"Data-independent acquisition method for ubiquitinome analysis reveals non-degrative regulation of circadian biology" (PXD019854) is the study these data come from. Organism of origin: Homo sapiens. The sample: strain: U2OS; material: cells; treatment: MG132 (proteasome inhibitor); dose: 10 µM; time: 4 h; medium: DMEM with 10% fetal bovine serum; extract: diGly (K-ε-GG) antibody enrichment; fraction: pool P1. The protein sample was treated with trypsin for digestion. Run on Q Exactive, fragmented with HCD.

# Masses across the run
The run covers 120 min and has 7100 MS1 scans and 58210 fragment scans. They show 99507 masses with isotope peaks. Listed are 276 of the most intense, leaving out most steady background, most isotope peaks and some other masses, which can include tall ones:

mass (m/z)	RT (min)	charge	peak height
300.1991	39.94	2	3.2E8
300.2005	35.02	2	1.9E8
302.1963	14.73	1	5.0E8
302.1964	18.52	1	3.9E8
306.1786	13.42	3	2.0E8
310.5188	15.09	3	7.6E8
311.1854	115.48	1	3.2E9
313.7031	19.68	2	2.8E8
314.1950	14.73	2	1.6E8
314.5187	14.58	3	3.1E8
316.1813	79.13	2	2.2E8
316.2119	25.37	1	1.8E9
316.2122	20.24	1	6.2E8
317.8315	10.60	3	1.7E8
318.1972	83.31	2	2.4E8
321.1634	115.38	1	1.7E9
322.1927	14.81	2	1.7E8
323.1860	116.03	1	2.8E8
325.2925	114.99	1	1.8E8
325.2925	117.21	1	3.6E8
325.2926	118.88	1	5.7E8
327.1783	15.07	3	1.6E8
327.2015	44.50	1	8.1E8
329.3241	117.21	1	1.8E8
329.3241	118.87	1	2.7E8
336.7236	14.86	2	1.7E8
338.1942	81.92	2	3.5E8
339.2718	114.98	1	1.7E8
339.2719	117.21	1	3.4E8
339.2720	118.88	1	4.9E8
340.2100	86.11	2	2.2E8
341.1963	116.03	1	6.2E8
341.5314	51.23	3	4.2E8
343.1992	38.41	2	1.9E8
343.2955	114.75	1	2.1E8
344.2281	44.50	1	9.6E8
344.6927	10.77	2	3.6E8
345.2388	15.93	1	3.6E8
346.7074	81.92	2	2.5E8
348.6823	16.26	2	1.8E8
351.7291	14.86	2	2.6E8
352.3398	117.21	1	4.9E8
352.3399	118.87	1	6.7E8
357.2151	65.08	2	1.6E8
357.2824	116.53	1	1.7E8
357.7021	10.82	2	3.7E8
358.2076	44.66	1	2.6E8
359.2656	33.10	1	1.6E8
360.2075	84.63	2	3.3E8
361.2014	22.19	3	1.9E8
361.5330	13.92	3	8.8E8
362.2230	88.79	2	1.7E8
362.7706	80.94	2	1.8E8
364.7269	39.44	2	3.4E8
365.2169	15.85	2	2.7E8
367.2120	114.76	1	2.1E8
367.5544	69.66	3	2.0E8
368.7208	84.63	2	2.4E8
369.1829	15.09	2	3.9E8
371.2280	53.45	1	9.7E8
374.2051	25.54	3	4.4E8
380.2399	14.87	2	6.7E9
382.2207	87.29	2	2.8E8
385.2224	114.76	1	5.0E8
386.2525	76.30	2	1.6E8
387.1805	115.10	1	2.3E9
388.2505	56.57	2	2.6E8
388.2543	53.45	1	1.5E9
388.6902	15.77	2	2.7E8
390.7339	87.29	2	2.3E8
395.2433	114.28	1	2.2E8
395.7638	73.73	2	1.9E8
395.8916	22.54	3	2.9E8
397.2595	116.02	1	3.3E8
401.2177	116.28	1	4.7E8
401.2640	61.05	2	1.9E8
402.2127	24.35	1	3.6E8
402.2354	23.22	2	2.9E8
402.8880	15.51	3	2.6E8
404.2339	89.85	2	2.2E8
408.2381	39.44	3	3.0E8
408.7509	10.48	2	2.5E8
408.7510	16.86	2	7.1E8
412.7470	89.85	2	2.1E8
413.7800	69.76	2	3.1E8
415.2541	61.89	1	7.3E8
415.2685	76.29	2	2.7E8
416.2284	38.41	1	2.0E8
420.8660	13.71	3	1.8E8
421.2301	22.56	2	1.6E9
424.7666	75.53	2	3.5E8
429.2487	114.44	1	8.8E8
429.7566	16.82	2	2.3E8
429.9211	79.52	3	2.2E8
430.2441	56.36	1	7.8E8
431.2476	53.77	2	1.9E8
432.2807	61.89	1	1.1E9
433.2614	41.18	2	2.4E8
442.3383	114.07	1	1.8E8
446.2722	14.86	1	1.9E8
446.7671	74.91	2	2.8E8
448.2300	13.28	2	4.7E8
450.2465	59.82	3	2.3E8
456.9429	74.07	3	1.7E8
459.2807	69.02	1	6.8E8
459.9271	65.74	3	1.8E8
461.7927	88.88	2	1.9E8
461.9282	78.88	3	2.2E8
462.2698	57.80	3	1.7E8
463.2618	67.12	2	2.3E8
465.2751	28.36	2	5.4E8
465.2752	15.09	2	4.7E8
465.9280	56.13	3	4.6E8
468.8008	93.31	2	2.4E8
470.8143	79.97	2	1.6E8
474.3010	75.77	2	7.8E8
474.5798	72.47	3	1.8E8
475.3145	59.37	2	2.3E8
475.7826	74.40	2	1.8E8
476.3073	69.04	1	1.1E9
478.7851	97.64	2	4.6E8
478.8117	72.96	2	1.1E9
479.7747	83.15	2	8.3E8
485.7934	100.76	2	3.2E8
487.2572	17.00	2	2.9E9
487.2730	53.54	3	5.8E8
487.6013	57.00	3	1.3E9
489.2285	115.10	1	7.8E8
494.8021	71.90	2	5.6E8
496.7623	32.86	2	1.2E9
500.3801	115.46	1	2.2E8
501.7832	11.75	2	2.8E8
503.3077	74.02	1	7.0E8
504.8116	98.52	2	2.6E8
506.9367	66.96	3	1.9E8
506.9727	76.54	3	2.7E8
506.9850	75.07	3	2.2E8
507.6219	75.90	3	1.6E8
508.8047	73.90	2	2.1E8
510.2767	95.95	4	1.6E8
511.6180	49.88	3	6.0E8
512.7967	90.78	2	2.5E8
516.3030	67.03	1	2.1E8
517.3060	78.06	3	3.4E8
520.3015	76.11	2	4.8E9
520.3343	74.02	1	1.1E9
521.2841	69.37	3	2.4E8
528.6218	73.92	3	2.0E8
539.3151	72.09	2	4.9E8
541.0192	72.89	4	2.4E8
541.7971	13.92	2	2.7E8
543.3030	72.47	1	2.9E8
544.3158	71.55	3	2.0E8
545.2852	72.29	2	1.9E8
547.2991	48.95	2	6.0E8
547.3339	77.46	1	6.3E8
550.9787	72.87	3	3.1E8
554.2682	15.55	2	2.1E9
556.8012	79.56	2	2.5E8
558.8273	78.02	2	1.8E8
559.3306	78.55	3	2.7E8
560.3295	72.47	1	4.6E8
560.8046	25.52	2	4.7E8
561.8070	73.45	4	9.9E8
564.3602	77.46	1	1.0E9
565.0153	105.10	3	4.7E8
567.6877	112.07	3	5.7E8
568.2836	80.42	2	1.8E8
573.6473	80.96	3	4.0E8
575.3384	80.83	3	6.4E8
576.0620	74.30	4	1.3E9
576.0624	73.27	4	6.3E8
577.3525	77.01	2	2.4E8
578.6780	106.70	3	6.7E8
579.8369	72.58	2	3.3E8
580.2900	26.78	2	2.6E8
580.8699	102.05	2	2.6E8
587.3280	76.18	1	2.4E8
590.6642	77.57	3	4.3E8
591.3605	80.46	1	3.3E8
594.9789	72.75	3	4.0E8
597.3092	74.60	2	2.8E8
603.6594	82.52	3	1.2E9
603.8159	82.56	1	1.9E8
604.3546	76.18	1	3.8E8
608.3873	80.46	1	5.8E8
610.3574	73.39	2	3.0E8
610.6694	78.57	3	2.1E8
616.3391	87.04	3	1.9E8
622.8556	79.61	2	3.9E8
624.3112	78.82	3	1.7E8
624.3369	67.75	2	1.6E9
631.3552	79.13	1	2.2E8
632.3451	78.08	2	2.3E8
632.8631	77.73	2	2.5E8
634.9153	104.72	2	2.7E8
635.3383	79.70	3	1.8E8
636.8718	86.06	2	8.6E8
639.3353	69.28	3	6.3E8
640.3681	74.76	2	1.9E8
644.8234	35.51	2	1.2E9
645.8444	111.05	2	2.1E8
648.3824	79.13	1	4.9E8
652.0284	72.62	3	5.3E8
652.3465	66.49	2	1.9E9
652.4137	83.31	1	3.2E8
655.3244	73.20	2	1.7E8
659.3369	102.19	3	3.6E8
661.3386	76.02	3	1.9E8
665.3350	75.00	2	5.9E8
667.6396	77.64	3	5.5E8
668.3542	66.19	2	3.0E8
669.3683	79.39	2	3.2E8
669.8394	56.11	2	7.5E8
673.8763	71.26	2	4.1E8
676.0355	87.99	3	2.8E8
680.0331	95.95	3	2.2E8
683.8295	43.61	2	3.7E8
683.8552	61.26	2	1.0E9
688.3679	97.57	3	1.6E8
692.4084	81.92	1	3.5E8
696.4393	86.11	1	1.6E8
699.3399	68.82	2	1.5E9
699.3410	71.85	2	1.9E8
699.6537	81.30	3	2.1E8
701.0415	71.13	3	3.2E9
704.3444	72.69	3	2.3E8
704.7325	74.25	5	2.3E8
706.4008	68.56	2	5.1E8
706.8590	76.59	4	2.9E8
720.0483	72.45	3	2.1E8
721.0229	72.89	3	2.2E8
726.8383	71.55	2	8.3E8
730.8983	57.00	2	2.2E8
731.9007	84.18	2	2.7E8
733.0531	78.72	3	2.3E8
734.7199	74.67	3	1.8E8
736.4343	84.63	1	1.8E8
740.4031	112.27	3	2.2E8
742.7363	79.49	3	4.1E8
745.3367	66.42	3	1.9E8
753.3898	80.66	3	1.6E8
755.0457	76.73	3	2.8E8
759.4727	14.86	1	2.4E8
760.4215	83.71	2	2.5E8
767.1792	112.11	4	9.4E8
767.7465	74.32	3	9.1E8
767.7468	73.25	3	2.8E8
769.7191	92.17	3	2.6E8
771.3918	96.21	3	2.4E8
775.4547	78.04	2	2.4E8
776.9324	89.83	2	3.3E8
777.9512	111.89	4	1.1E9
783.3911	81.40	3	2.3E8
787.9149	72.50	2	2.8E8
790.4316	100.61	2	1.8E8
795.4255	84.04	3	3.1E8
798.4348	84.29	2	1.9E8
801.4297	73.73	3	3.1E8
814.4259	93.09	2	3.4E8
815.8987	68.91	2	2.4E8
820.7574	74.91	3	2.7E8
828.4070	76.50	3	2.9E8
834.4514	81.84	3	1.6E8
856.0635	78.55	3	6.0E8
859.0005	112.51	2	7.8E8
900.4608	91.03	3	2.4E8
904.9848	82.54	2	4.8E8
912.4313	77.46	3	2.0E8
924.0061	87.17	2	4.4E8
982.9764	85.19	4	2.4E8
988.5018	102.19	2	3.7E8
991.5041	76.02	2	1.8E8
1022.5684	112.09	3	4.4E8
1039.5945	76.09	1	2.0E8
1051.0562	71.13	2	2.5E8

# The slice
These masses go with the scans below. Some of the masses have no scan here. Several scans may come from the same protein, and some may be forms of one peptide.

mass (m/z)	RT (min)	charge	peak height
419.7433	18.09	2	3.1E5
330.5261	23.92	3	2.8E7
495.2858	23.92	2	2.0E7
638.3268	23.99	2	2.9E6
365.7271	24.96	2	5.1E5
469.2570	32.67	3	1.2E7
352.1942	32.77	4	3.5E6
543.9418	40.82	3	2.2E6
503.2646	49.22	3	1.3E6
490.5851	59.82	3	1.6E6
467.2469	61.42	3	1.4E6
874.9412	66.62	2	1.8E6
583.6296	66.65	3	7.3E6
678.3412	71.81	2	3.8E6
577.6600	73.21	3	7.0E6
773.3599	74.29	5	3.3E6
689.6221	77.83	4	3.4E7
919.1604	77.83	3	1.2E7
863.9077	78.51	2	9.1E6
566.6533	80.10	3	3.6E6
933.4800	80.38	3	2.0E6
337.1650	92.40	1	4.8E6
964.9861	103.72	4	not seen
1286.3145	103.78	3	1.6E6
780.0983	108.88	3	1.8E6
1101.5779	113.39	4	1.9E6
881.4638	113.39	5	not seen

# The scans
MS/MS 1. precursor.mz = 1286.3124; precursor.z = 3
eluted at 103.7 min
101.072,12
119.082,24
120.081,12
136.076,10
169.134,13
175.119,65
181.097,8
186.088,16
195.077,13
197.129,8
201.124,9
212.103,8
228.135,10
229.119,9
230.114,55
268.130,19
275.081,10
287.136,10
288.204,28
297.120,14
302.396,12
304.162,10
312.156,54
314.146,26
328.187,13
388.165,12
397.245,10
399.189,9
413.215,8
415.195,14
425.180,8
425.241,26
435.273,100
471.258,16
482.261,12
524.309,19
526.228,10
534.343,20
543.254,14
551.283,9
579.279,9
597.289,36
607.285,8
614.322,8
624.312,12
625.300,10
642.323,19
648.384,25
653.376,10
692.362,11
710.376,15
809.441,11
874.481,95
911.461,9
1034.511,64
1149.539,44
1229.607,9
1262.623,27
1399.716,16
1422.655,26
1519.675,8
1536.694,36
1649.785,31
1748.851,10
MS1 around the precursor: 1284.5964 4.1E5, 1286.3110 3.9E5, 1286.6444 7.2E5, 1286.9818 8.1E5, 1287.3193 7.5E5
Peak identities: 175.119 (y1 +R); 288.204 (y2 +L); 435.273 (y3 +F); 534.343 (y4 +V); 648.384 (y5 +N); 874.481 (y7 +PE); 1034.511 (y8 +C[Carbamidomethyl]); 1149.539 (y9 +D); 1262.623 (y10 +L); 1422.655 (y11 +C[Carbamidomethyl]); 1536.694 (y12 +N); 1649.785 (y13 +I); 1748.851 (y14 +V); 1229.607 (y21^2); 230.114 (b2 +TQ); 287.136 (b3 +G); 415.195 (b4 +Q); 543.254 (b5 +Q); 642.323 (b6 +V); 1399.716 (b12); 1519.675 (y12-NH3); 212.103 (b2-H2O); 526.228 (b5-NH3); 624.312 (b6-H2O); 625.300 (b6-NH3); 911.461 (b9-H2O); 169.134 (PV-CO internal); 186.088 (QG internal); 197.129 (PV internal); 201.124 (SL internal); 228.135 (QV internal); 229.119 (DL internal); 275.081 (NC[Carbamidomethyl] internal); 312.156 (PVD internal); 314.146 (QGQ internal); 328.187 (VDL internal); 388.165 (INC[Carbamidomethyl] internal); 399.189 (SPVD internal); 413.215 (GQQV internal); 425.241 (PVDL internal); 471.258 (LK[GG]D internal); 482.261 (PTSPV internal); 524.309 (PVDLV internal); 597.289 (PTSPVD internal); 101.072 (imm(Q)); 120.081 (imm(F))
Top hit: TQGQQVSSLK[GG]DLPTSPVDLVINC[Carbamidomethyl]LDC[Carbamidomethyl]PENVFLR (confident)
Source protein: Enhancer of mRNA-decapping protein 3 (EDC3, Q96F86)

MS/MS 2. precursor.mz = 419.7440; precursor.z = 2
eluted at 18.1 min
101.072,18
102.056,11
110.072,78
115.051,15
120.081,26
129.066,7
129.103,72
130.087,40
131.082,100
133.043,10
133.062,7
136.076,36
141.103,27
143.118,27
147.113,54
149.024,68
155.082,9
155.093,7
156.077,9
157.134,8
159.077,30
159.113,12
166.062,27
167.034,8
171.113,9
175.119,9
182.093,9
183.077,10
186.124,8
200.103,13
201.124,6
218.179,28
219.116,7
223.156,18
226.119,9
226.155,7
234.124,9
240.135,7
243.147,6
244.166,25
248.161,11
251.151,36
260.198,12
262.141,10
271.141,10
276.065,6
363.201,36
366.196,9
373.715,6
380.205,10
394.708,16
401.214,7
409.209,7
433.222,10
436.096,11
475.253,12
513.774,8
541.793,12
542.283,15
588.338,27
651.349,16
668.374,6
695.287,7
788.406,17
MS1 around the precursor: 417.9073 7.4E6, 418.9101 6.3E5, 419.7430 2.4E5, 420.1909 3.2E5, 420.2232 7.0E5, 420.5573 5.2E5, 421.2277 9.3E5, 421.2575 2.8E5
Peak identities: 147.113 (y1 +K); 244.166 (y2 +P); 475.253 (y5 +GSS); 588.338 (y6 +L); 363.201 (y7^2 +H); 251.151 (b2 +IH); 129.103 (y1-H2O); 130.087 (y1-NH3); 226.155 (y2-H2O); 223.156 (a2); 110.072 (imm(H))
Top hit: IHLGSSPK (probable)
Source protein: Kinetochore-associated protein DSN1 homolog (DSN1, Q9H410)

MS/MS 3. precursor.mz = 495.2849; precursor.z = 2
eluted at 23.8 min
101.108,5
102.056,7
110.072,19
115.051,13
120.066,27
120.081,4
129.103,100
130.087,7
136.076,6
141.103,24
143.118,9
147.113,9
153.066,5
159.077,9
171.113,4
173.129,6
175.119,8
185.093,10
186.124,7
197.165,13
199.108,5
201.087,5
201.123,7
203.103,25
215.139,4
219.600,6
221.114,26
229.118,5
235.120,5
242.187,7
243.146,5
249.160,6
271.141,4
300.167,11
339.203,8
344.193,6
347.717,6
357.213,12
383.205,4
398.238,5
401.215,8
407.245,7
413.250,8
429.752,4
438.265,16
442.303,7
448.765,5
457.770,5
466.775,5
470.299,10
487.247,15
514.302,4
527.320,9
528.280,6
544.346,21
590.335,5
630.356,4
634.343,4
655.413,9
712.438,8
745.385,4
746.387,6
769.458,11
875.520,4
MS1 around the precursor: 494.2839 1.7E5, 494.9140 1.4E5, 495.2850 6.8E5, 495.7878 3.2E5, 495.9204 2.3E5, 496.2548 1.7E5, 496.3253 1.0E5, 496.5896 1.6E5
Peak identities: 120.066 (y1 +T); 221.114 (y2 +T); 242.187 (b2 +KI); 357.213 (b3 +D); 470.299 (b4 +L); 527.320 (b5 +G); 769.458 (b6 +K[GG]); 102.056 (y1-H2O); 203.103 (y2-H2O); 339.203 (b3-H2O); 101.108 (a1); 442.303 (a4); 383.205 (GK[GG]T-H2O internal); 401.215 (GK[GG]T internal); 413.250 (LGK[GG] internal); 514.302 (LGK[GG]T internal); 528.280 (DLGK[GG] internal)
Top hit: KIDLGK[GG]TT (confident)
Source protein: Endoplasmic reticulum-Golgi intermediate compartment protein 3 (ERGIC3, Q9Y282)

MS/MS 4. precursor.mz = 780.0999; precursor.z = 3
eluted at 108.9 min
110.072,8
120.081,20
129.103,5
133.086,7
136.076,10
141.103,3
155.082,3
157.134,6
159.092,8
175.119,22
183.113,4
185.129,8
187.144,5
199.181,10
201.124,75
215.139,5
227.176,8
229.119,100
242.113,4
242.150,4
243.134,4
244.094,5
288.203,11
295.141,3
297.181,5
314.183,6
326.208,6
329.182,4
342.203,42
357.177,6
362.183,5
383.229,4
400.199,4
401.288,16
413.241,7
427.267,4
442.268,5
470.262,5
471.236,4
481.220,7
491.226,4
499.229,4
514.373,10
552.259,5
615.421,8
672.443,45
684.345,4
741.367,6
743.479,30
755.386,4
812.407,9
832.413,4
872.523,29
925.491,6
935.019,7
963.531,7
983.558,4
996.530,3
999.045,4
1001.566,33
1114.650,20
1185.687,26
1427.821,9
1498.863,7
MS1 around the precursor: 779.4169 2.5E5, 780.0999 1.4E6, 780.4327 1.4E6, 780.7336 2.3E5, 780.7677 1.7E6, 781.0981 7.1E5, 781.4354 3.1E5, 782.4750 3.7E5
Peak identities: 175.119 (y1 +R); 288.203 (y2 +L); 401.288 (y3 +L); 514.373 (y4 +I); 615.421 (y5 +T); 672.443 (y6 +G); 743.479 (y7 +A); 872.523 (y8 +E); 1001.566 (y9 +E); 1114.650 (y10 +L); 1185.687 (y11 +A); 1427.821 (y12 +K[GG]); 1498.863 (y13 +A); 935.019 (y16^2 +PSW); 963.531 (y17^2 +G); 999.045 (y18^2 +A); 229.119 (b2 +DL); 342.203 (b3 +L); 413.241 (b4 +A); 470.262 (b5 +G); 983.558 (y9-H2O); 201.124 (a2); 442.268 (a5); 155.082 (GP internal); 157.134 (LA-CO internal); 185.129 (LA internal); 187.144 (TI-CO internal); 199.181 (LL-CO internal); 215.139 (TI internal); 227.176 (LL internal); 242.113 (GPS internal); 242.150 (LAG internal); 243.134 (LE internal); 314.183 (AK[GG] internal); 427.267 (K[GG]AL internal); 684.345 (PSWAK[GG] internal); 755.386 (PSWAK[GG]A internal); 159.092 (imm(W))
Top hit: DLLAGPSWAK[GG]ALEEAGTILLR (confident)
Source protein: tRNA endonuclease ANKZF1 (ANKZF1, Q9H8Y5)

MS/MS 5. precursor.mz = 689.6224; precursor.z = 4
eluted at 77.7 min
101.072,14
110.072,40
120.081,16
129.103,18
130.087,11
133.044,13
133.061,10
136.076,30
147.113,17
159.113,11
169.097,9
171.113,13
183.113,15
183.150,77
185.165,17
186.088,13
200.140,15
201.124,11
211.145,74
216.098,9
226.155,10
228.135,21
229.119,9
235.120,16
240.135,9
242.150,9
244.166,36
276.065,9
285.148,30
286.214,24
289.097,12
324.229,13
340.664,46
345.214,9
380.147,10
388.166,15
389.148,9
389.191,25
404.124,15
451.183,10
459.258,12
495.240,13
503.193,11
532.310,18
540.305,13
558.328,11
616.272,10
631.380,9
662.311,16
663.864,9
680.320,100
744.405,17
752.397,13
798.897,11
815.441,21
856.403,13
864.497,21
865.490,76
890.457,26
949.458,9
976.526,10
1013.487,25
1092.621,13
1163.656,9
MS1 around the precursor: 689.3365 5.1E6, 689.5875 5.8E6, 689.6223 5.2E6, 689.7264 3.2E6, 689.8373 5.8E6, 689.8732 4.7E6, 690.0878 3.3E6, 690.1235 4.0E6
Peak identities: 147.113 (y1 +K); 159.113 (y3^2 +AV); 532.310 (y6 +GTG); 631.380 (y7 +V); 865.490 (y9 +PH); 1092.621 (y11 +VQ); 1163.656 (y12 +A); 663.864 (y13^2 +Y); 235.120 (b2 +HP); 495.240 (b4 +LM[Oxidation]); 680.320 (b6 +GQ); 340.664 (b6^2); 389.191 (b7^2 +P); 890.457 (b8 +L); 129.103 (y1-H2O); 130.087 (y1-NH3); 976.526 (y10-NH3); 662.311 (b6-H2O); 216.098 (GTG internal); 228.135 (GAV internal); 324.229 (LPL internal); 380.147 (TDY internal); 451.183 (TDYA internal); 540.305 (PLITD internal); 101.072 (imm(Q)); 110.072 (imm(H)); 136.076 (imm(Y))
Top hit: HPLM[Oxidation]GQPLPLITDYAVQPHVGTGAVK (confident)
Source protein: Valine--tRNA ligase, mitochondrial (VARS2, Q5ST30)

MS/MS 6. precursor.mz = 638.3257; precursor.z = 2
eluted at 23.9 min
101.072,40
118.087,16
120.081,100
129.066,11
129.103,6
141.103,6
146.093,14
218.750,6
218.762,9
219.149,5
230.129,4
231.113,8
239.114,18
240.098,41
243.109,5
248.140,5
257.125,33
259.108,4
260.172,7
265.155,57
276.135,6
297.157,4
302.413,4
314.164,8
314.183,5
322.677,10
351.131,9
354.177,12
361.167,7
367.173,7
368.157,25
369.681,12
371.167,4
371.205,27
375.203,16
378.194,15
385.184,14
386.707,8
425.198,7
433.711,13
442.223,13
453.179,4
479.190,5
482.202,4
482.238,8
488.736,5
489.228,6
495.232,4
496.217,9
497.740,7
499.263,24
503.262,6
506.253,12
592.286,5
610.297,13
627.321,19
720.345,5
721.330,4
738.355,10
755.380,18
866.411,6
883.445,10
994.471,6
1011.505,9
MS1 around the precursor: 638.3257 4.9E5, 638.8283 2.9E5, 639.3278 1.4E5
Peak identities: 118.087 (y1 +V); 265.155 (y2 +F); 371.205 (b2 +K[GG]Q); 499.263 (b3 +Q); 627.321 (b4 +Q); 314.164 (b4^2); 755.380 (b5 +Q); 378.194 (b5^2); 883.445 (b6 +Q); 442.223 (b6^2); 1011.505 (b7 +Q); 506.253 (b7^2); 375.203 (y3-H2O); 503.262 (y4-H2O); 354.177 (b2-NH3); 482.238 (b3-NH3); 610.297 (b4-NH3); 738.355 (b5-NH3); 369.681 (b5-NH3^2); 866.411 (b6-NH3); 433.711 (b6-NH3^2); 994.471 (b7-NH3); 497.740 (b7-NH3^2); 248.140 (QF-CO internal); 257.125 (QQ internal); 276.135 (QF internal); 385.184 (QQQ internal); 101.072 (imm(Q)); 120.081 (imm(F))
Top hit: K[GG]QQQQQQFV (confident)
Source protein: PRELI domain-containing protein 1, mitochondrial (PRELID1, Q9Y255)

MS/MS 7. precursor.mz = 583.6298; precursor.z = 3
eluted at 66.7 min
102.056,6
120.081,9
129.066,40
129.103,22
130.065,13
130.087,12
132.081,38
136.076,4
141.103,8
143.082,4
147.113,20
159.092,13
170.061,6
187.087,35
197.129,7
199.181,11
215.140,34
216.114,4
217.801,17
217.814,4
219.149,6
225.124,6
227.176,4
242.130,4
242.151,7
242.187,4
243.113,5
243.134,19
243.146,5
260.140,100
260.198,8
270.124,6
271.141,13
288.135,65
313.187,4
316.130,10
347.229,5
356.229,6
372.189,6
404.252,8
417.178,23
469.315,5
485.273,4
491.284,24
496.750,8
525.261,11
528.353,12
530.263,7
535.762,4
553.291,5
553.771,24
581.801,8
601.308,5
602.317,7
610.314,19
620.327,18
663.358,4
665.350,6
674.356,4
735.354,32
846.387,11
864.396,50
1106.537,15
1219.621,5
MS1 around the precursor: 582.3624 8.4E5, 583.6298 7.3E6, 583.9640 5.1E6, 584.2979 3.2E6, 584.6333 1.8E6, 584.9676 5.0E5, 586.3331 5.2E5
Peak identities: 147.113 (y1 +K); 260.198 (y2 +L); 347.229 (y3 +S); 404.252 (y4 +G); 491.284 (y5 +S); 620.327 (y6 +E); 735.354 (y7 +D); 864.396 (y8 +E); 1106.537 (y9 +K[GG]); 553.771 (y9^2); 1219.621 (y10 +L); 610.314 (y10^2); 288.135 (b2 +TW); 417.178 (b3 +E); 530.263 (b4 +I); 129.103 (y1-H2O); 130.087 (y1-NH3); 242.187 (y2-H2O); 602.317 (y6-H2O); 846.387 (y8-H2O); 601.308 (y10-H2O^2); 270.124 (b2-H2O); 260.140 (a2); 199.181 (IL-CO internal); 215.140 (EI-CO internal); 225.124 (EI-H2O internal); 227.176 (IL internal); 243.134 (EI internal); 316.130 (WE internal); 356.229 (LK[GG] internal); 372.189 (K[GG]E internal); 469.315 (ILK[GG] internal); 485.273 (LK[GG]E internal); 102.056 (imm(E)); 159.092 (imm(W))
Top hit: TWEILK[GG]EDESGSLK (confident)
Source protein: General transcription factor IIH subunit 2-like protein (GTF2H2C, Q6P1K8) (or a close relative)

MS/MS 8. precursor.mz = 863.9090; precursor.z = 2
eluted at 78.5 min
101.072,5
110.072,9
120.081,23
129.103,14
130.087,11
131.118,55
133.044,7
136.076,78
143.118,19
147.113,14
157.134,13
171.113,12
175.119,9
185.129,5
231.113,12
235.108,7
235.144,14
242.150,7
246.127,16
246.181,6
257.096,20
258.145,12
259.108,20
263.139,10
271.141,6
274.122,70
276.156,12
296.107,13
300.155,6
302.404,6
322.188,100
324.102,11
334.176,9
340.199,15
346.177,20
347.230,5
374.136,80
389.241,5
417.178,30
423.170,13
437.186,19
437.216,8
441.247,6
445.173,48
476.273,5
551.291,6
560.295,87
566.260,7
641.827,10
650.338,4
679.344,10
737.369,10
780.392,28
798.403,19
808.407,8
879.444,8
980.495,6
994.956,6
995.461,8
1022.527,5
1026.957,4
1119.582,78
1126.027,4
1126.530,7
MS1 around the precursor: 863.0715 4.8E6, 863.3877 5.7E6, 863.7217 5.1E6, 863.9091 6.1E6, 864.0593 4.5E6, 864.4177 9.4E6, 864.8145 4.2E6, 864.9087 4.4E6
Peak identities: 175.119 (y1 +R); 322.188 (y2 +F); 437.216 (y3 +D); 566.260 (y4 +E); 679.344 (y5 +L); 780.392 (y6 +T); 1022.527 (y7 +K[GG]); 1119.582 (y8 +P); 560.295 (y8^2); 641.827 (y9^2 +Y); 259.108 (b2 +[Gln->pyro-Glu]-QF); 374.136 (b3 +D); 445.173 (b4 +A); 551.291 (y8-H2O^2); 231.113 (a2); 417.178 (a4); 235.108 (AY internal); 340.199 (PK[GG] internal); 441.247 (PK[GG]T internal); 798.403 (PK[GG]TLED internal); 101.072 (imm(Q)); 120.081 (imm(F)); 136.076 (imm(Y))
Top hit: [Gln->pyro-Glu]-QFDAYPK[GG]TLEDFR (confident)
Source protein: Endoplasmic reticulum-Golgi intermediate compartment protein 3 (ERGIC3, Q9Y282)

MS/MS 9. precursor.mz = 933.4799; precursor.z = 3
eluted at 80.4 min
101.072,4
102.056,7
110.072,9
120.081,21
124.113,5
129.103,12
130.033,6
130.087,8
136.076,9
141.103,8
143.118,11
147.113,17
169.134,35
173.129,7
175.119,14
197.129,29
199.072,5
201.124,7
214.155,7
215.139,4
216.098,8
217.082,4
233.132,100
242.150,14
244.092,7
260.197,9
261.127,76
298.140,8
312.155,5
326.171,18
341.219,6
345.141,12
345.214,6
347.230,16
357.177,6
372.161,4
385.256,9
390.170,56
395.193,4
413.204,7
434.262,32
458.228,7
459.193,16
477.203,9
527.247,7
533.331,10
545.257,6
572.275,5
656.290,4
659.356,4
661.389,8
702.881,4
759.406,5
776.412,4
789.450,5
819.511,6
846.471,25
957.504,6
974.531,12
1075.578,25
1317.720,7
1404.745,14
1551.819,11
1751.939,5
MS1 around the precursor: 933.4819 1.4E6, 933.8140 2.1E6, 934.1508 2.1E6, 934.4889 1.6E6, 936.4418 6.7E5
Peak identities: 147.113 (y1 +K); 260.197 (y2 +L); 347.230 (y3 +S); 434.262 (y4 +S); 533.331 (y5 +V); 661.389 (y6 +Q); 789.450 (y7 +Q); 846.471 (y8 +G); 974.531 (y9 +Q); 1075.578 (y10 +T); 1317.720 (y11 +K[GG]); 659.356 (y11^2); 1404.745 (y12 +S); 702.881 (y12^2); 1551.819 (y13 +F); 776.412 (y13^2); 1751.939 (y15 +SL); 261.127 (b2 +M[Oxidation]L); 390.170 (b3 +E); 477.203 (b4 +S); 129.103 (y1-H2O); 130.087 (y1-NH3); 957.504 (y9-NH3); 197.129 (b2-CH4SO); 326.171 (b3-CH4SO); 372.161 (b3-H2O); 413.204 (b4-CH4SO); 459.193 (b4-H2O); 572.275 (b5-H2O); 233.132 (a2); 173.129 (SI-CO internal); 199.072 (ES-H2O internal); 201.124 (SI internal); 215.139 (IT internal); 216.098 (TN internal); 217.082 (ES internal); 244.092 (NE internal); 345.141 (TNE internal); 357.177 (NEL internal); 458.228 (ITNE internal); 101.072 (imm(Q)); 102.056 (imm(E)); 120.081 (imm(F))
Top hit: M[Oxidation]LESITNELSLFSK[GG]TQGQQVSSLK (confident)
Source protein: Enhancer of mRNA-decapping protein 3 (EDC3, Q96F86)

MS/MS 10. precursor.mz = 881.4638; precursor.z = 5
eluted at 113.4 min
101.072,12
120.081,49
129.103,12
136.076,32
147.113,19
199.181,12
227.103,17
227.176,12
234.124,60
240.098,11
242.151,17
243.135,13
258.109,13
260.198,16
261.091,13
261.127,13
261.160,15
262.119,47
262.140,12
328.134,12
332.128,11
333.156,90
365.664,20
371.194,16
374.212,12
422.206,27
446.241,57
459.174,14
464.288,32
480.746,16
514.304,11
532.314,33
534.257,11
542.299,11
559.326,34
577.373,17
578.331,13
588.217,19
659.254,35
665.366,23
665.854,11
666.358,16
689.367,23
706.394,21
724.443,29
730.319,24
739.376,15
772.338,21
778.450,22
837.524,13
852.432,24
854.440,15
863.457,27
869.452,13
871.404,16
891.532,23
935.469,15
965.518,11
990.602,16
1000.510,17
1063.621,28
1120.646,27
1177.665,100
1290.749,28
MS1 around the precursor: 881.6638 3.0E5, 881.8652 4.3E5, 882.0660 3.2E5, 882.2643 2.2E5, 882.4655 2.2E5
Peak identities: 147.113 (y1 +K); 262.140 (y2 +D); 863.457 (y7); 1000.510 (y8 +H); 935.469 (y15^2); 129.103 (y1-H2O); 730.319 (b8-H2O); 101.072 (imm(Q)); 120.081 (imm(F)); 136.076 (imm(Y))
Top hit: TC[Carbamidomethyl]GGATVTIVSGLLM[Oxidation]LLLFLSELQYYLTTEVHPELYVDK (possible)
Source protein: Endoplasmic reticulum-Golgi intermediate compartment protein 3 (ERGIC3, Q9Y282), if the peptide is right

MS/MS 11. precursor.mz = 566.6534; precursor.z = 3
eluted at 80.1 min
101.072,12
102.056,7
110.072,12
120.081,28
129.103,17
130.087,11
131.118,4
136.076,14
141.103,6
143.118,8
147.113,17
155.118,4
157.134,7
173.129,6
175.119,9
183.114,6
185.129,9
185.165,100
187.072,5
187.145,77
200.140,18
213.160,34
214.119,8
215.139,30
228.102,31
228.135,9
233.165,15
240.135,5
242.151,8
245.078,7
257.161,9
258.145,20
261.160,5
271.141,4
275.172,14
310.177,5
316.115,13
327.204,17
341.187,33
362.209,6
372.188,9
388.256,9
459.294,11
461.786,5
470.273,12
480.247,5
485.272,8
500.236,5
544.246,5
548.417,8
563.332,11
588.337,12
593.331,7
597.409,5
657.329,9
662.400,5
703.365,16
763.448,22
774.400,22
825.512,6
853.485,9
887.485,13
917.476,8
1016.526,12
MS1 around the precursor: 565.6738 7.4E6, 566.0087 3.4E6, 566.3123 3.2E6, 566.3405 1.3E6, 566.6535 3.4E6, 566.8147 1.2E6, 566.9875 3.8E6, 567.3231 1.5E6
Peak identities: 147.113 (y1 +K); 275.172 (y2 +Q); 388.256 (y3 +L); 459.294 (y4 +A); 588.337 (y5 +E); 703.365 (y6 +D); 774.400 (y7 +A); 887.485 (y8 +L); 1016.526 (y9 +E); 213.160 (b2 +LV); 327.204 (b3 +N); 129.103 (y1-H2O); 130.087 (y1-NH3); 257.161 (y2-H2O); 258.145 (y2-NH3); 310.177 (b3-NH3); 185.165 (a2); 316.115 (ADE internal); 470.273 (NLK[GG] internal); 485.272 (LK[GG]E internal); 101.072 (imm(Q)); 102.056 (imm(E))
Top hit: LVNLK[GG]ELADEALQK (confident)
Source protein: Acetyl-coenzyme A synthetase, cytoplasmic (ACSS2, Q9NR19)

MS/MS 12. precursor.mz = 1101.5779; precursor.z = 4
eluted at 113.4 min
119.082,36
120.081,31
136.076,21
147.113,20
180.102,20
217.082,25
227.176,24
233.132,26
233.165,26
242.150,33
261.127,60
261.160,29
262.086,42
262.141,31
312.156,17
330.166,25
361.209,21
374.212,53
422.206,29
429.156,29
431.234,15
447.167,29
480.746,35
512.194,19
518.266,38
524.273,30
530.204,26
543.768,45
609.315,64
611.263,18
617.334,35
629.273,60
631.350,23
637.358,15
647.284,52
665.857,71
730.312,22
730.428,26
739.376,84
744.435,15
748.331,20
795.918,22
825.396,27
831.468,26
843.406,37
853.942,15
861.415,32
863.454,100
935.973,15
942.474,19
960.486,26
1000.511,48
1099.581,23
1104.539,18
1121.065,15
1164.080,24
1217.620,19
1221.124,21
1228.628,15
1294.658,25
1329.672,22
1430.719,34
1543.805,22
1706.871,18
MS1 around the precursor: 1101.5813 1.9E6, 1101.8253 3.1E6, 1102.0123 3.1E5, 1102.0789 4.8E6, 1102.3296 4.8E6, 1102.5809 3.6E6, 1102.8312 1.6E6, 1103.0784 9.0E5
Peak identities: 147.113 (y1 +K); 262.141 (y2 +D); 361.209 (y3 +V); 524.273 (y4 +Y); 637.358 (y5 +L); 863.454 (y7 +PE); 1000.511 (y8 +H); 1099.581 (y9 +V); 1228.628 (y10 +E); 1329.672 (y11 +T); 1430.719 (y12 +T); 1543.805 (y13 +L); 1706.871 (y14 +Y); 853.942 (y14^2); 1164.080 (y19^2); 262.086 (b2 +TC[Carbamidomethyl]); 447.167 (b5 +GGA); 647.284 (b7 +TV); 748.331 (b8 +T); 861.415 (b9 +I); 960.486 (b10 +V); 1104.539 (b12 +SG); 1217.620 (b13 +L); 429.156 (b5-H2O); 530.204 (b6-H2O); 629.273 (b7-H2O); 843.406 (b9-H2O); 942.474 (b10-H2O); 217.082 (SE internal); 227.176 (LL internal); 233.132 (LM[Oxidation]-CO internal); 233.165 (LF-CO internal); 242.150 (LQ internal); 261.127 (LM[Oxidation] internal); 261.160 (LF internal); 312.156 (LSE-H2O internal); 330.166 (LSE internal); 374.212 (LLM[Oxidation] internal); 431.234 (GLLM[Oxidation] internal); 120.081 (imm(F)); 136.076 (imm(Y))
Top hit: TC[Carbamidomethyl]GGATVTIVSGLLM[Oxidation]LLLFLSELQYYLTTEVHPELYVDK (confident)
Source protein: Endoplasmic reticulum-Golgi intermediate compartment protein 3 (ERGIC3, Q9Y282)

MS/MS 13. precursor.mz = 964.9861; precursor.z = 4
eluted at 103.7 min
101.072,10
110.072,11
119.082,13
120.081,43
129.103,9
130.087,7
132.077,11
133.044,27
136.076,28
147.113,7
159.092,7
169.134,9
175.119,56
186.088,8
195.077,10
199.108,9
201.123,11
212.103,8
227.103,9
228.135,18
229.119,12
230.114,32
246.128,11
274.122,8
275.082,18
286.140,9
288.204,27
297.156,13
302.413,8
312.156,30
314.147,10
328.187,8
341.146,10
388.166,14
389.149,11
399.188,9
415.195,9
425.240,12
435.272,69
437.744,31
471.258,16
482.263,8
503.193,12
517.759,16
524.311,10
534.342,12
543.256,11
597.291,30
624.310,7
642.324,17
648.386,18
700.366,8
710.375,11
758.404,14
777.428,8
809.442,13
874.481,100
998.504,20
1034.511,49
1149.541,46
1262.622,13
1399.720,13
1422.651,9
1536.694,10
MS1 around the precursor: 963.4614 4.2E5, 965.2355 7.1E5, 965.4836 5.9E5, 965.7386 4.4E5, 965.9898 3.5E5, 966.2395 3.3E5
The same neutral mass as scan 1, in a different charge state and at about the same time. Recurring here: that scan's y4, y5, y7, y8, y9, y10, y11 and y12.
Peak identities: 175.119 (y1 +R); 288.204 (y2 +L); 435.272 (y3 +F); 534.342 (y4 +V); 648.386 (y5 +N); 777.428 (y6 +E); 874.481 (y7 +P); 437.744 (y7^2); 1034.511 (y8 +C[Carbamidomethyl]); 517.759 (y8^2); 1149.541 (y9 +D); 1262.622 (y10 +L); 1422.651 (y11 +C[Carbamidomethyl]); 1536.694 (y12 +N); 230.114 (b2 +TQ); 415.195 (b4 +GQ); 543.256 (b5 +Q); 642.324 (b6 +V); 1399.720 (b12); 700.366 (b12^2); 998.504 (b18^2); 212.103 (b2-H2O); 624.310 (b6-H2O); 186.088 (QG internal); 199.108 (PT internal); 201.123 (SL internal); 227.103 (PE internal); 228.135 (QV internal); 229.119 (DL internal); 246.128 (C[Carbamidomethyl]L-CO internal); 274.122 (C[Carbamidomethyl]L internal); 275.082 (NC[Carbamidomethyl] internal); 286.140 (PTS internal); 312.156 (PVD internal); 314.147 (QGQ internal); 328.187 (VDL internal); 341.146 (PEN internal); 388.166 (INC[Carbamidomethyl] internal); 389.149 (C[Carbamidomethyl]LD internal); 399.188 (SPVD internal); 425.240 (PVDL internal); 471.258 (LK[GG]D internal); 482.263 (PTSPV internal); 503.193 (NC[Carbamidomethyl]LD internal); 524.311 (PVDLV internal); 597.291 (PTSPVD internal); 101.072 (imm(Q)); 120.081 (imm(F)); 133.044 (imm(C(cam)))
Top hit: TQGQQVSSLK[GG]DLPTSPVDLVINC[Carbamidomethyl]LDC[Carbamidomethyl]PENVFLR (confident)
Source protein: Enhancer of mRNA-decapping protein 3 (EDC3, Q96F86)

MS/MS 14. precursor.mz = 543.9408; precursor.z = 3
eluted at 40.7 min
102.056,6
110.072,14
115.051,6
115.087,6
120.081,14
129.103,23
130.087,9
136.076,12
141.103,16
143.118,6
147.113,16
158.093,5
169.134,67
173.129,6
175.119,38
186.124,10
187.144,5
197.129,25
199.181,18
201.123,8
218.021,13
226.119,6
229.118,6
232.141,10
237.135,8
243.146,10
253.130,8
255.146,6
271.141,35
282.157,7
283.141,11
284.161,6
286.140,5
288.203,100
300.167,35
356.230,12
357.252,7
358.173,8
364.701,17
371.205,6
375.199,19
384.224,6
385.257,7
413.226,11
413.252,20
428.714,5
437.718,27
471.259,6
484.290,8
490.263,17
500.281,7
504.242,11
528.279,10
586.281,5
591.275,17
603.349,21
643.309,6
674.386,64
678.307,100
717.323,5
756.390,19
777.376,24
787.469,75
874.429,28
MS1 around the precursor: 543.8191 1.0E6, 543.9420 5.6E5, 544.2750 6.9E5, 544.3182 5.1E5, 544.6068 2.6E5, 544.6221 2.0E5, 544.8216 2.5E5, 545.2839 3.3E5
Peak identities: 175.119 (y1 +R); 375.199 (y3 +AE); 504.242 (y4 +E); 591.275 (y5 +S); 678.307 (y6 +S); 777.376 (y7 +V); 874.429 (y8 +P); 437.718 (y8^2); 229.118 (b2 +LD); 471.259 (b3 +K[GG]); 586.281 (b4 +D); 643.309 (b5 +G); 756.390 (b6 +I); 158.093 (y1-NH3); 358.173 (y3-NH3); 428.714 (y8-H2O^2); 201.123 (a2); 284.161 (PVS internal); 286.140 (DGI internal); 528.279 (K[GG]DGI internal); 102.056 (imm(E))
Top hit: LDK[GG]DGIPVSSEAER (confident)
Source protein: Endoplasmic reticulum-Golgi intermediate compartment protein 3 (ERGIC3, Q9Y282)

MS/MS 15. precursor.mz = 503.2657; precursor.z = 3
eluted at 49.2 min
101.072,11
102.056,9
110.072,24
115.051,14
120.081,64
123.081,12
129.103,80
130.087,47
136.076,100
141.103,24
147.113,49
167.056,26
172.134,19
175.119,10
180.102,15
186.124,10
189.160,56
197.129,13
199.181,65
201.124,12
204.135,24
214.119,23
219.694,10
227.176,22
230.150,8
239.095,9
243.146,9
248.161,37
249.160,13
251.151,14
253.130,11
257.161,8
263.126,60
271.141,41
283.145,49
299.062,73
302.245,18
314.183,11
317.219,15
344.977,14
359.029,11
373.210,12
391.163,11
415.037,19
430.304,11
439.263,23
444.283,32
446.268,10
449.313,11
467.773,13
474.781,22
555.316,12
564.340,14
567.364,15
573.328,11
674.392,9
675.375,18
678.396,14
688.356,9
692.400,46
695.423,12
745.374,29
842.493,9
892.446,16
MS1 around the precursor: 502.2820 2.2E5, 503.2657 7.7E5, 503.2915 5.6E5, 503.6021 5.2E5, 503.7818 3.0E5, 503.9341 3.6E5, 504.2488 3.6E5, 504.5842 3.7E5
Peak identities: 147.113 (y1 +K); 248.161 (y2 +T); 444.283 (y4 +PV); 573.328 (y5 +E); 688.356 (y6 +D); 745.374 (y7 +G); 892.446 (y8 +F); 227.176 (b2 +LL); 129.103 (y1-H2O); 130.087 (y1-NH3); 230.150 (y2-H2O); 555.316 (y5-H2O); 373.210 (b5-H2O^2); 199.181 (a2); 102.056 (imm(E)); 120.081 (imm(F))
Top hit: LLM[Oxidation]K[GG]FGDEPVTK (confident)
Source protein: Acetyl-coenzyme A synthetase, cytoplasmic (ACSS2, Q9NR19)
Probably mixed in: YFQHLLGK [z=2] - 204.135 (y2); 317.219 (y3); 430.304 (y4); 567.364 (y5); 695.423 (y6); 842.493 (y7)

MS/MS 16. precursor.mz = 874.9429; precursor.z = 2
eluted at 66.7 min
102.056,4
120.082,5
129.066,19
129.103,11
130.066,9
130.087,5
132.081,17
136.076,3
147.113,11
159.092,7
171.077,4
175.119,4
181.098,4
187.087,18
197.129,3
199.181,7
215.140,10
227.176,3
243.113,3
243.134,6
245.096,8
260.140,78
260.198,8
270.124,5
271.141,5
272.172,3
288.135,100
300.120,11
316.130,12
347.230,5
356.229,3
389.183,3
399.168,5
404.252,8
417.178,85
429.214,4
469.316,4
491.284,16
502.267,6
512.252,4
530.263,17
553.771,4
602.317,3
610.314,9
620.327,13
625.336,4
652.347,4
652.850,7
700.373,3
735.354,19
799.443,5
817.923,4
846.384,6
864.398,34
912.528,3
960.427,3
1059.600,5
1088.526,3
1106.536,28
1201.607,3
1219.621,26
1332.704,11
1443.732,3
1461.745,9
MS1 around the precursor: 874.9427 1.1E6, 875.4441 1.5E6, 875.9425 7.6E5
Same neutral mass as scan 7, at another charge and at about the same time. The peaks in common include that scan's y5, y6, y7, y8, y9, y9^2, y10 and y10^2.
Peak identities: 147.113 (y1 +K); 260.198 (y2 +L); 347.230 (y3 +S); 404.252 (y4 +G); 491.284 (y5 +S); 620.327 (y6 +E); 735.354 (y7 +D); 864.398 (y8 +E); 1106.536 (y9 +K[GG]); 553.771 (y9^2); 1219.621 (y10 +L); 610.314 (y10^2); 1332.704 (y11 +I); 1461.745 (y12 +E); 288.135 (b2 +TW); 417.178 (b3 +E); 530.263 (b4 +I); 129.103 (y1-H2O); 130.087 (y1-NH3); 602.317 (y6-H2O); 846.384 (y8-H2O); 1088.526 (y9-H2O); 1201.607 (y10-H2O); 1443.732 (y12-H2O); 270.124 (b2-H2O); 399.168 (b3-H2O); 512.252 (b4-H2O); 625.336 (b5-H2O); 260.140 (a2); 389.183 (a3); 502.267 (a4); 199.181 (IL-CO internal); 215.140 (EI-CO internal); 227.176 (IL internal); 243.134 (EI internal); 316.130 (WE internal); 356.229 (LK[GG] internal); 429.214 (WEI internal); 469.316 (ILK[GG] internal); 102.056 (imm(E)); 159.092 (imm(W))
Top hit: TWEILK[GG]EDESGSLK (confident)
Source protein: General transcription factor IIH subunit 2-like protein (GTF2H2C, Q6P1K8) (or a close relative)

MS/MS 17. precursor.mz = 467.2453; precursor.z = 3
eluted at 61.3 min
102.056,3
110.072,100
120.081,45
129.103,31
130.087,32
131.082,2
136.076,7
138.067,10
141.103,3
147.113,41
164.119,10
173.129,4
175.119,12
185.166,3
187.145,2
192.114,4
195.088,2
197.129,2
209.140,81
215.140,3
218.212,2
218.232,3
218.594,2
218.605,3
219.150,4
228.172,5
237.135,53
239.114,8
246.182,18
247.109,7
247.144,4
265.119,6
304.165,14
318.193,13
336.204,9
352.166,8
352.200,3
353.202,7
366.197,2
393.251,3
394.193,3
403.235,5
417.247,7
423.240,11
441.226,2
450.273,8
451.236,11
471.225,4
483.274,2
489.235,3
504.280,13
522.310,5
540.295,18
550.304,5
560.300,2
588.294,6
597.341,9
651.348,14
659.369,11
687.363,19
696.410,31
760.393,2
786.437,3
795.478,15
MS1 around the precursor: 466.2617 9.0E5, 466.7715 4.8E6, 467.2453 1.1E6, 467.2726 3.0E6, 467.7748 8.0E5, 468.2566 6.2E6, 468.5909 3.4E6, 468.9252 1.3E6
Peak identities: 175.119 (y1 +R); 304.165 (y2 +E); 417.247 (y3 +L); 504.280 (y4 +S); 651.348 (y5 +F); 489.235 (b4-H2O); 102.056 (a1); 265.119 (a2); 120.081 (imm(F)); 136.076 (imm(Y))
Top hit: EYITK[GG]FSLER (confident)
Source protein: Kinetochore-associated protein DSN1 homolog (DSN1, Q9H410)
Probably mixed in: HVVFGFVK [z=2] - 147.113 (y1); 237.135 (b2); 246.182 (y2); 336.204 (b3); 393.251 (y3); 450.273 (y4); 483.274 (b4); 540.295 (b5); 597.341 (y5); 687.363 (b6); 696.410 (y6); 786.437 (b7); 795.478 (y7)

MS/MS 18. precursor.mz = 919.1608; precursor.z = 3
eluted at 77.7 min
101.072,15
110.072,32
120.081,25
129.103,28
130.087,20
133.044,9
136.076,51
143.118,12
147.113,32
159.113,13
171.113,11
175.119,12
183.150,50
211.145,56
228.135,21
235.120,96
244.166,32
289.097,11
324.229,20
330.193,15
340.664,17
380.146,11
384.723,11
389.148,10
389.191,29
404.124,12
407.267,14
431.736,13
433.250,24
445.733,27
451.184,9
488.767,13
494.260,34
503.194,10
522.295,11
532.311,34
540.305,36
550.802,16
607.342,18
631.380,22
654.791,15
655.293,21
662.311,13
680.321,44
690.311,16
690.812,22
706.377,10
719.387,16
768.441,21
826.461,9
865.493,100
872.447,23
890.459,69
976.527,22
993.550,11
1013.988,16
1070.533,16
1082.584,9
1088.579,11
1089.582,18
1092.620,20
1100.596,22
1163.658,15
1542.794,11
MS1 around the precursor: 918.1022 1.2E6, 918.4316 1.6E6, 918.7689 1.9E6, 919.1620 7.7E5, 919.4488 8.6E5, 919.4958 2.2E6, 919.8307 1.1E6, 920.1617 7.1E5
The same neutral mass as scan 5, at another charge and at about the same time. Recurring here: that scan's b8, y1, y3^2, y6, y7, y9, y11 and y12.
Peak identities: 147.113 (y1 +K); 159.113 (y3^2 +AV); 532.311 (y6 +GTG); 631.380 (y7 +V); 768.441 (y8 +H); 384.723 (y8^2); 865.493 (y9 +P); 433.250 (y9^2); 993.550 (y10 +Q); 1092.620 (y11 +V); 1163.658 (y12 +A); 1542.794 (y15 +TDY); 235.120 (b2 +HP); 680.321 (b6); 340.664 (b6^2); 389.191 (b7^2 +P); 890.459 (b8 +L); 445.733 (b8^2); 494.260 (b9^2 +P); 1100.596 (b10 +L); 550.802 (b10^2); 607.342 (b11^2 +I); 129.103 (y1-H2O); 130.087 (y1-NH3); 976.527 (y10-NH3); 488.767 (y10-NH3^2); 330.193 (b3-H2O); 662.311 (b6-H2O); 826.461 (b8-CH4SO); 872.447 (b8-H2O); 1082.584 (b10-H2O); 706.377 (b13-H2O^2); 143.118 (AV-CO internal); 171.113 (AV internal); 183.150 (PL-CO internal); 211.145 (PL internal); 228.135 (VQ internal); 324.229 (LPL internal); 380.146 (TDY internal); 451.184 (TDYA internal); 540.305 (PLITD internal); 101.072 (imm(Q)); 110.072 (imm(H)); 136.076 (imm(Y))
Top hit: HPLM[Oxidation]GQPLPLITDYAVQPHVGTGAVK (confident)
Source protein: Valine--tRNA ligase, mitochondrial (VARS2, Q5ST30)

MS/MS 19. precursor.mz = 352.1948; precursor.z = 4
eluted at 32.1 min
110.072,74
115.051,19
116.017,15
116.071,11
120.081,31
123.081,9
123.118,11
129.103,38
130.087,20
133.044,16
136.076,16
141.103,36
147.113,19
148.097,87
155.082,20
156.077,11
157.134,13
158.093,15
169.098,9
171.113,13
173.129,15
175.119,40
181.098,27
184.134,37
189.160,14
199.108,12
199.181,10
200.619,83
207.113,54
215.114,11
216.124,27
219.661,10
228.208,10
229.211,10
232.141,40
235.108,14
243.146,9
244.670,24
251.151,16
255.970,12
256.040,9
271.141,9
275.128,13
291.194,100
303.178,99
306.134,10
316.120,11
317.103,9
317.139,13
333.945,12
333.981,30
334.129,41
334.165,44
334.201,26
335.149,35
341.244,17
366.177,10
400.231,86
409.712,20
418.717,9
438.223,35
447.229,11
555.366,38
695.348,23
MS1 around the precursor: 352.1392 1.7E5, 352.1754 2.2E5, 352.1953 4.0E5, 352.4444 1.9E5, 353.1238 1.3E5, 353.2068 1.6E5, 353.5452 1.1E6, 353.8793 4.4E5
Peak identities: 175.119 (y1 +R); 232.141 (y2 +G); 303.178 (y3 +A); 400.231 (y4 +P); 200.619 (y4^2); 695.348 (b5); 447.229 (b7^2 +PT); 158.093 (y1-NH3); 215.114 (y2-NH3); 438.223 (b7-H2O^2); 366.177 (DLH internal); 110.072 (imm(H))
Top hit: K[GG]SDLHPTLPAGR (confident)
Source protein: Cell cycle control protein 50A (TMEM30A, Q9NV96)

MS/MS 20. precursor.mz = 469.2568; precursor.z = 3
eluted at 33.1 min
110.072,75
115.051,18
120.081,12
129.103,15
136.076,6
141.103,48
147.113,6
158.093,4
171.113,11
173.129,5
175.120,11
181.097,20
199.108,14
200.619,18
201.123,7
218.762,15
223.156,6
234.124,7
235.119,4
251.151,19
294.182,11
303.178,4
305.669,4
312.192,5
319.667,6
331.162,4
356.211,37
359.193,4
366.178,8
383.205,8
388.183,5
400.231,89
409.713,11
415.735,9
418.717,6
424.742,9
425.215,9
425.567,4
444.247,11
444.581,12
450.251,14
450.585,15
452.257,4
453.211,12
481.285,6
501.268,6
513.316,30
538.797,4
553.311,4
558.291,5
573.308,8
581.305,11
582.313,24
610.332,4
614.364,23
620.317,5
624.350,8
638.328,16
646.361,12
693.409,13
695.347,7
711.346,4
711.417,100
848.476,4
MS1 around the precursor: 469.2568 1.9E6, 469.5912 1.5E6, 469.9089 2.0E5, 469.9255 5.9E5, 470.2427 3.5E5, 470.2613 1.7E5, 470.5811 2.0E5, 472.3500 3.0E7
Same neutral mass as scan 19, in a different charge state. The peaks in common include scan 19's b5, y1, y3, y4 and y4^2.
Peak identities: 175.120 (y1 +R); 303.178 (y3 +AG); 400.231 (y4 +P); 200.619 (y4^2); 513.316 (y5 +L); 614.364 (y6 +T); 711.417 (y7 +P); 356.211 (y7^2); 848.476 (y8 +H); 424.742 (y8^2); 481.285 (y9^2 +L); 538.797 (y10^2 +D); 582.313 (y11^2 +S); 558.291 (b4); 695.347 (b5 +H); 158.093 (y1-NH3); 383.205 (y4-NH3); 693.409 (y7-H2O); 415.735 (y8-H2O^2); 573.308 (y11-H2O^2); 171.113 (PT-CO internal); 181.097 (PT-H2O internal); 199.108 (PT internal); 223.156 (LH-CO internal); 235.119 (HP internal); 251.151 (LH internal); 294.182 (PTL-H2O internal); 312.192 (PTL internal); 366.178 (DLH internal); 453.211 (SDLH internal); 110.072 (imm(H)); 201.123 (y4^2+i)
Top hit: K[GG]SDLHPTLPAGR (confident)
Source protein: Cell cycle control protein 50A (TMEM30A, Q9NV96)

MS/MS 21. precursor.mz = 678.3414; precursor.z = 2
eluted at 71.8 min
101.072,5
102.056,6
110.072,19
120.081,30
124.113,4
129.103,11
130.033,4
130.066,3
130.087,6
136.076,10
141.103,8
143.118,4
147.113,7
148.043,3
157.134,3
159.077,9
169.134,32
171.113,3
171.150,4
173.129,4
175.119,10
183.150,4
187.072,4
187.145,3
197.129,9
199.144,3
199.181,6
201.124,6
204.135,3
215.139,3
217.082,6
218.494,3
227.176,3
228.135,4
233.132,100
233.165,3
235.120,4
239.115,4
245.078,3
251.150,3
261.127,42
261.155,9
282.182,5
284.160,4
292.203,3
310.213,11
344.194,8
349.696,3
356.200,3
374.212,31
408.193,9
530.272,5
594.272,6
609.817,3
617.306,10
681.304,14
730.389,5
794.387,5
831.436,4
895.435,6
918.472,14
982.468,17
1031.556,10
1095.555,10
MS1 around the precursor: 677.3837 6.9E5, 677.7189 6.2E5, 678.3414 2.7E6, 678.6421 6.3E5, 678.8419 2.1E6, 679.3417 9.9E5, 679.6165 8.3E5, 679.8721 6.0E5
Peak identities: 147.113 (y1 +K); 204.135 (y2 +G); 261.155 (y3 +G); 408.193 (y4 +M[Oxidation]); 594.272 (y5 +W); 681.304 (y6 +S); 794.387 (y7 +I); 895.435 (y8 +T); 982.468 (y9 +S); 1095.555 (y10 +L); 261.127 (b2 +M[Oxidation]I); 374.212 (b3 +L); 129.103 (y1-H2O); 130.087 (y1-NH3); 344.194 (y4-CH4SO); 530.272 (y5-CH4SO); 617.306 (y6-CH4SO); 730.389 (y7-CH4SO); 831.436 (y8-CH4SO); 918.472 (y9-CH4SO); 1031.556 (y10-CH4SO); 197.129 (b2-CH4SO); 310.213 (b3-CH4SO); 356.200 (b3-H2O); 233.132 (a2); 173.129 (LS-CO internal); 187.145 (TI-CO internal); 199.181 (IL-CO internal); 201.124 (LS internal); 215.139 (TI internal); 227.176 (IL internal)
Top hit: M[Oxidation]ILSTISWM[Oxidation]GGK (confident)
Source protein: Cell cycle control protein 50A (TMEM30A, Q9NV96)

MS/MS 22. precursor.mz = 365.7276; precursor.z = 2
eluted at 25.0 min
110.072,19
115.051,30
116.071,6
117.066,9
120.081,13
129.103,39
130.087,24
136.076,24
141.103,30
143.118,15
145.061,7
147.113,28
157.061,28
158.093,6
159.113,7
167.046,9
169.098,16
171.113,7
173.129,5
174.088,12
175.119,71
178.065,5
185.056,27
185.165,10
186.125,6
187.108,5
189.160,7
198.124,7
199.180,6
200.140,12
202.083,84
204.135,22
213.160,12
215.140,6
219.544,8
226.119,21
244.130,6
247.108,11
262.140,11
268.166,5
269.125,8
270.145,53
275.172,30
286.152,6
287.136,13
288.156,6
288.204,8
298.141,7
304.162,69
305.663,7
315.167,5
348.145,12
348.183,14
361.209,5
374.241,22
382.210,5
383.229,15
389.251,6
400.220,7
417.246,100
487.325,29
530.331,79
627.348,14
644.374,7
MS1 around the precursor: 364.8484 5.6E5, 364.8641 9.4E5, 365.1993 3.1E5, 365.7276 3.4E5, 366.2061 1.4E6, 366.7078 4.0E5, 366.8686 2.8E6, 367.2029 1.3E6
Peak identities: 147.113 (y1 +K); 204.135 (y2 +G); 275.172 (y3 +A); 374.241 (y4 +V); 487.325 (y5 +L); 145.061 (b2 +GS); 244.130 (b3 +V); 129.103 (y1-H2O); 130.087 (y1-NH3); 186.125 (y2-H2O); 187.108 (y2-NH3); 226.119 (b3-H2O); 117.066 (a2)
Top hit: GSVLVAGK (confident)
Source protein: Translation initiation factor IF-2, mitochondrial (MTIF2, P46199)

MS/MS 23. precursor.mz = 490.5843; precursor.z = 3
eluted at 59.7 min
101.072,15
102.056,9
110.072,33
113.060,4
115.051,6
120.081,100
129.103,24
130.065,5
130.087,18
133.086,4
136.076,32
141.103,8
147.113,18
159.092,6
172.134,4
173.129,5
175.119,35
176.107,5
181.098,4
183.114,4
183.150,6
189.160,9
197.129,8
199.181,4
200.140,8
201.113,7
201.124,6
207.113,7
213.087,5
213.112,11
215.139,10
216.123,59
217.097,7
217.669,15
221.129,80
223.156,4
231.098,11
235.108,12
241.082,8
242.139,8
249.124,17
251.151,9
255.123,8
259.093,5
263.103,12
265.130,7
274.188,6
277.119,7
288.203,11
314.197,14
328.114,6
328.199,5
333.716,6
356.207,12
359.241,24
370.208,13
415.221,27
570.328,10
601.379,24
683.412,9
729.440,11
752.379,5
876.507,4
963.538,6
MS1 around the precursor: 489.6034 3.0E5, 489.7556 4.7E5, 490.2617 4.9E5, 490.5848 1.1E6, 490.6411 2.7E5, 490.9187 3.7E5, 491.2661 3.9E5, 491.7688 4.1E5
Peak identities: 175.119 (y1 +R); 288.203 (y2 +L); 359.241 (y3 +A); 601.379 (y4 +K[GG]); 729.440 (y5 +Q); 876.507 (y6 +F); 963.538 (y7 +S); 249.124 (b2 +TF); 221.129 (a2); 101.072 (imm(Q)); 102.056 (imm(E)); 120.081 (imm(F))
Top hit: TFEESFQK[GG]ALR (confident)
Source protein: Carbamoyl-phosphate synthase [ammonia], mitochondrial (CPS1, P31327)

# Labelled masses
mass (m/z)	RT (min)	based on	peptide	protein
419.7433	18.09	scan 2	IHLGSSPK	DSN1
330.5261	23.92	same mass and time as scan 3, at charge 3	KIDLGK[GG]TT	ERGIC3
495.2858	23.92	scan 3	KIDLGK[GG]TT	ERGIC3
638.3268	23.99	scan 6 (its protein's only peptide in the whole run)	K[GG]QQQQQQFV	PRELID1 (rests on one peptide)
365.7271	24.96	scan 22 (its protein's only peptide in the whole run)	GSVLVAGK	MTIF2 (rests on one peptide)
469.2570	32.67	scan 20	K[GG]SDLHPTLPAGR	TMEM30A
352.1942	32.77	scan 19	K[GG]SDLHPTLPAGR	TMEM30A
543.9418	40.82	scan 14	LDK[GG]DGIPVSSEAER	ERGIC3
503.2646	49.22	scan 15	LLM[Oxidation]K[GG]FGDEPVTK	ACSS2
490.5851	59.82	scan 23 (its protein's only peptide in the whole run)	TFEESFQK[GG]ALR	CPS1 (rests on one peptide)
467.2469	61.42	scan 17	EYITK[GG]FSLER	DSN1
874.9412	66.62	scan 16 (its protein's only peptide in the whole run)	TWEILK[GG]EDESGSLK	GTF2H2C (or a close relative) (rests on one peptide)
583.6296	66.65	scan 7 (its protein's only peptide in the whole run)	TWEILK[GG]EDESGSLK	GTF2H2C (or a close relative) (rests on one peptide)
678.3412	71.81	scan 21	M[Oxidation]ILSTISWM[Oxidation]GGK	TMEM30A
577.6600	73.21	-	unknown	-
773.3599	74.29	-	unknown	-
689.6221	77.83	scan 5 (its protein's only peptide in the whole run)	HPLM[Oxidation]GQPLPLITDYAVQPHVGTGAVK	VARS2 (rests on one peptide)
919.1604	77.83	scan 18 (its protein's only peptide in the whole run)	HPLM[Oxidation]GQPLPLITDYAVQPHVGTGAVK	VARS2 (rests on one peptide)
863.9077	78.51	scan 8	[Gln->pyro-Glu]-QFDAYPK[GG]TLEDFR	ERGIC3
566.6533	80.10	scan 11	LVNLK[GG]ELADEALQK	ACSS2
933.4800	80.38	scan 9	M[Oxidation]LESITNELSLFSK[GG]TQGQQVSSLK	EDC3
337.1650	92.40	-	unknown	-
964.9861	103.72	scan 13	TQGQQVSSLK[GG]DLPTSPVDLVINC[Carbamidomethyl]LDC[Carbamidomethyl]PENVFLR	EDC3
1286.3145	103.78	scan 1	TQGQQVSSLK[GG]DLPTSPVDLVINC[Carbamidomethyl]LDC[Carbamidomethyl]PENVFLR	EDC3
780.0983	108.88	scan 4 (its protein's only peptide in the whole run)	DLLAGPSWAK[GG]ALEEAGTILLR	ANKZF1 (rests on one peptide)
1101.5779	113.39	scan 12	TC[Carbamidomethyl]GGATVTIVSGLLM[Oxidation]LLLFLSELQYYLTTEVHPELYVDK	ERGIC3
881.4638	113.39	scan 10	TC[Carbamidomethyl]GGATVTIVSGLLM[Oxidation]LLLFLSELQYYLTTEVHPELYVDK (uncertain)	ERGIC3, if the peptide is right

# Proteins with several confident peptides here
- Scans 1, 9 and 13: 2 peptides of Enhancer of mRNA-decapping protein 3 (EDC3, Q96F86). These scans cover residues 374-420 of its 508 residues.
- Scans 2 and 17: 2 peptides of Kinetochore-associated protein DSN1 homolog (DSN1, Q9H410). These scans cover residues 53-60 and 213-222 of its 356 residues.
- Scans 3, 8, 12 and 14: 4 peptides of Endoplasmic reticulum-Golgi intermediate compartment protein 3 (ERGIC3, Q9Y282). These scans cover residues 9-21, 24-62, 108-121 and 376-383 of its 383 residues. Scan 10 may belong here too.
- Scans 11 and 15: 2 peptides of Acetyl-coenzyme A synthetase, cytoplasmic (ACSS2, Q9NR19). These scans cover residues 223-236 and 415-426 of its 701 residues.
- Scans 19, 20 and 21: 2 peptides of Cell cycle control protein 50A (TMEM30A, Q9NV96). These scans cover residues 279-290 and 310-321 of its 361 residues.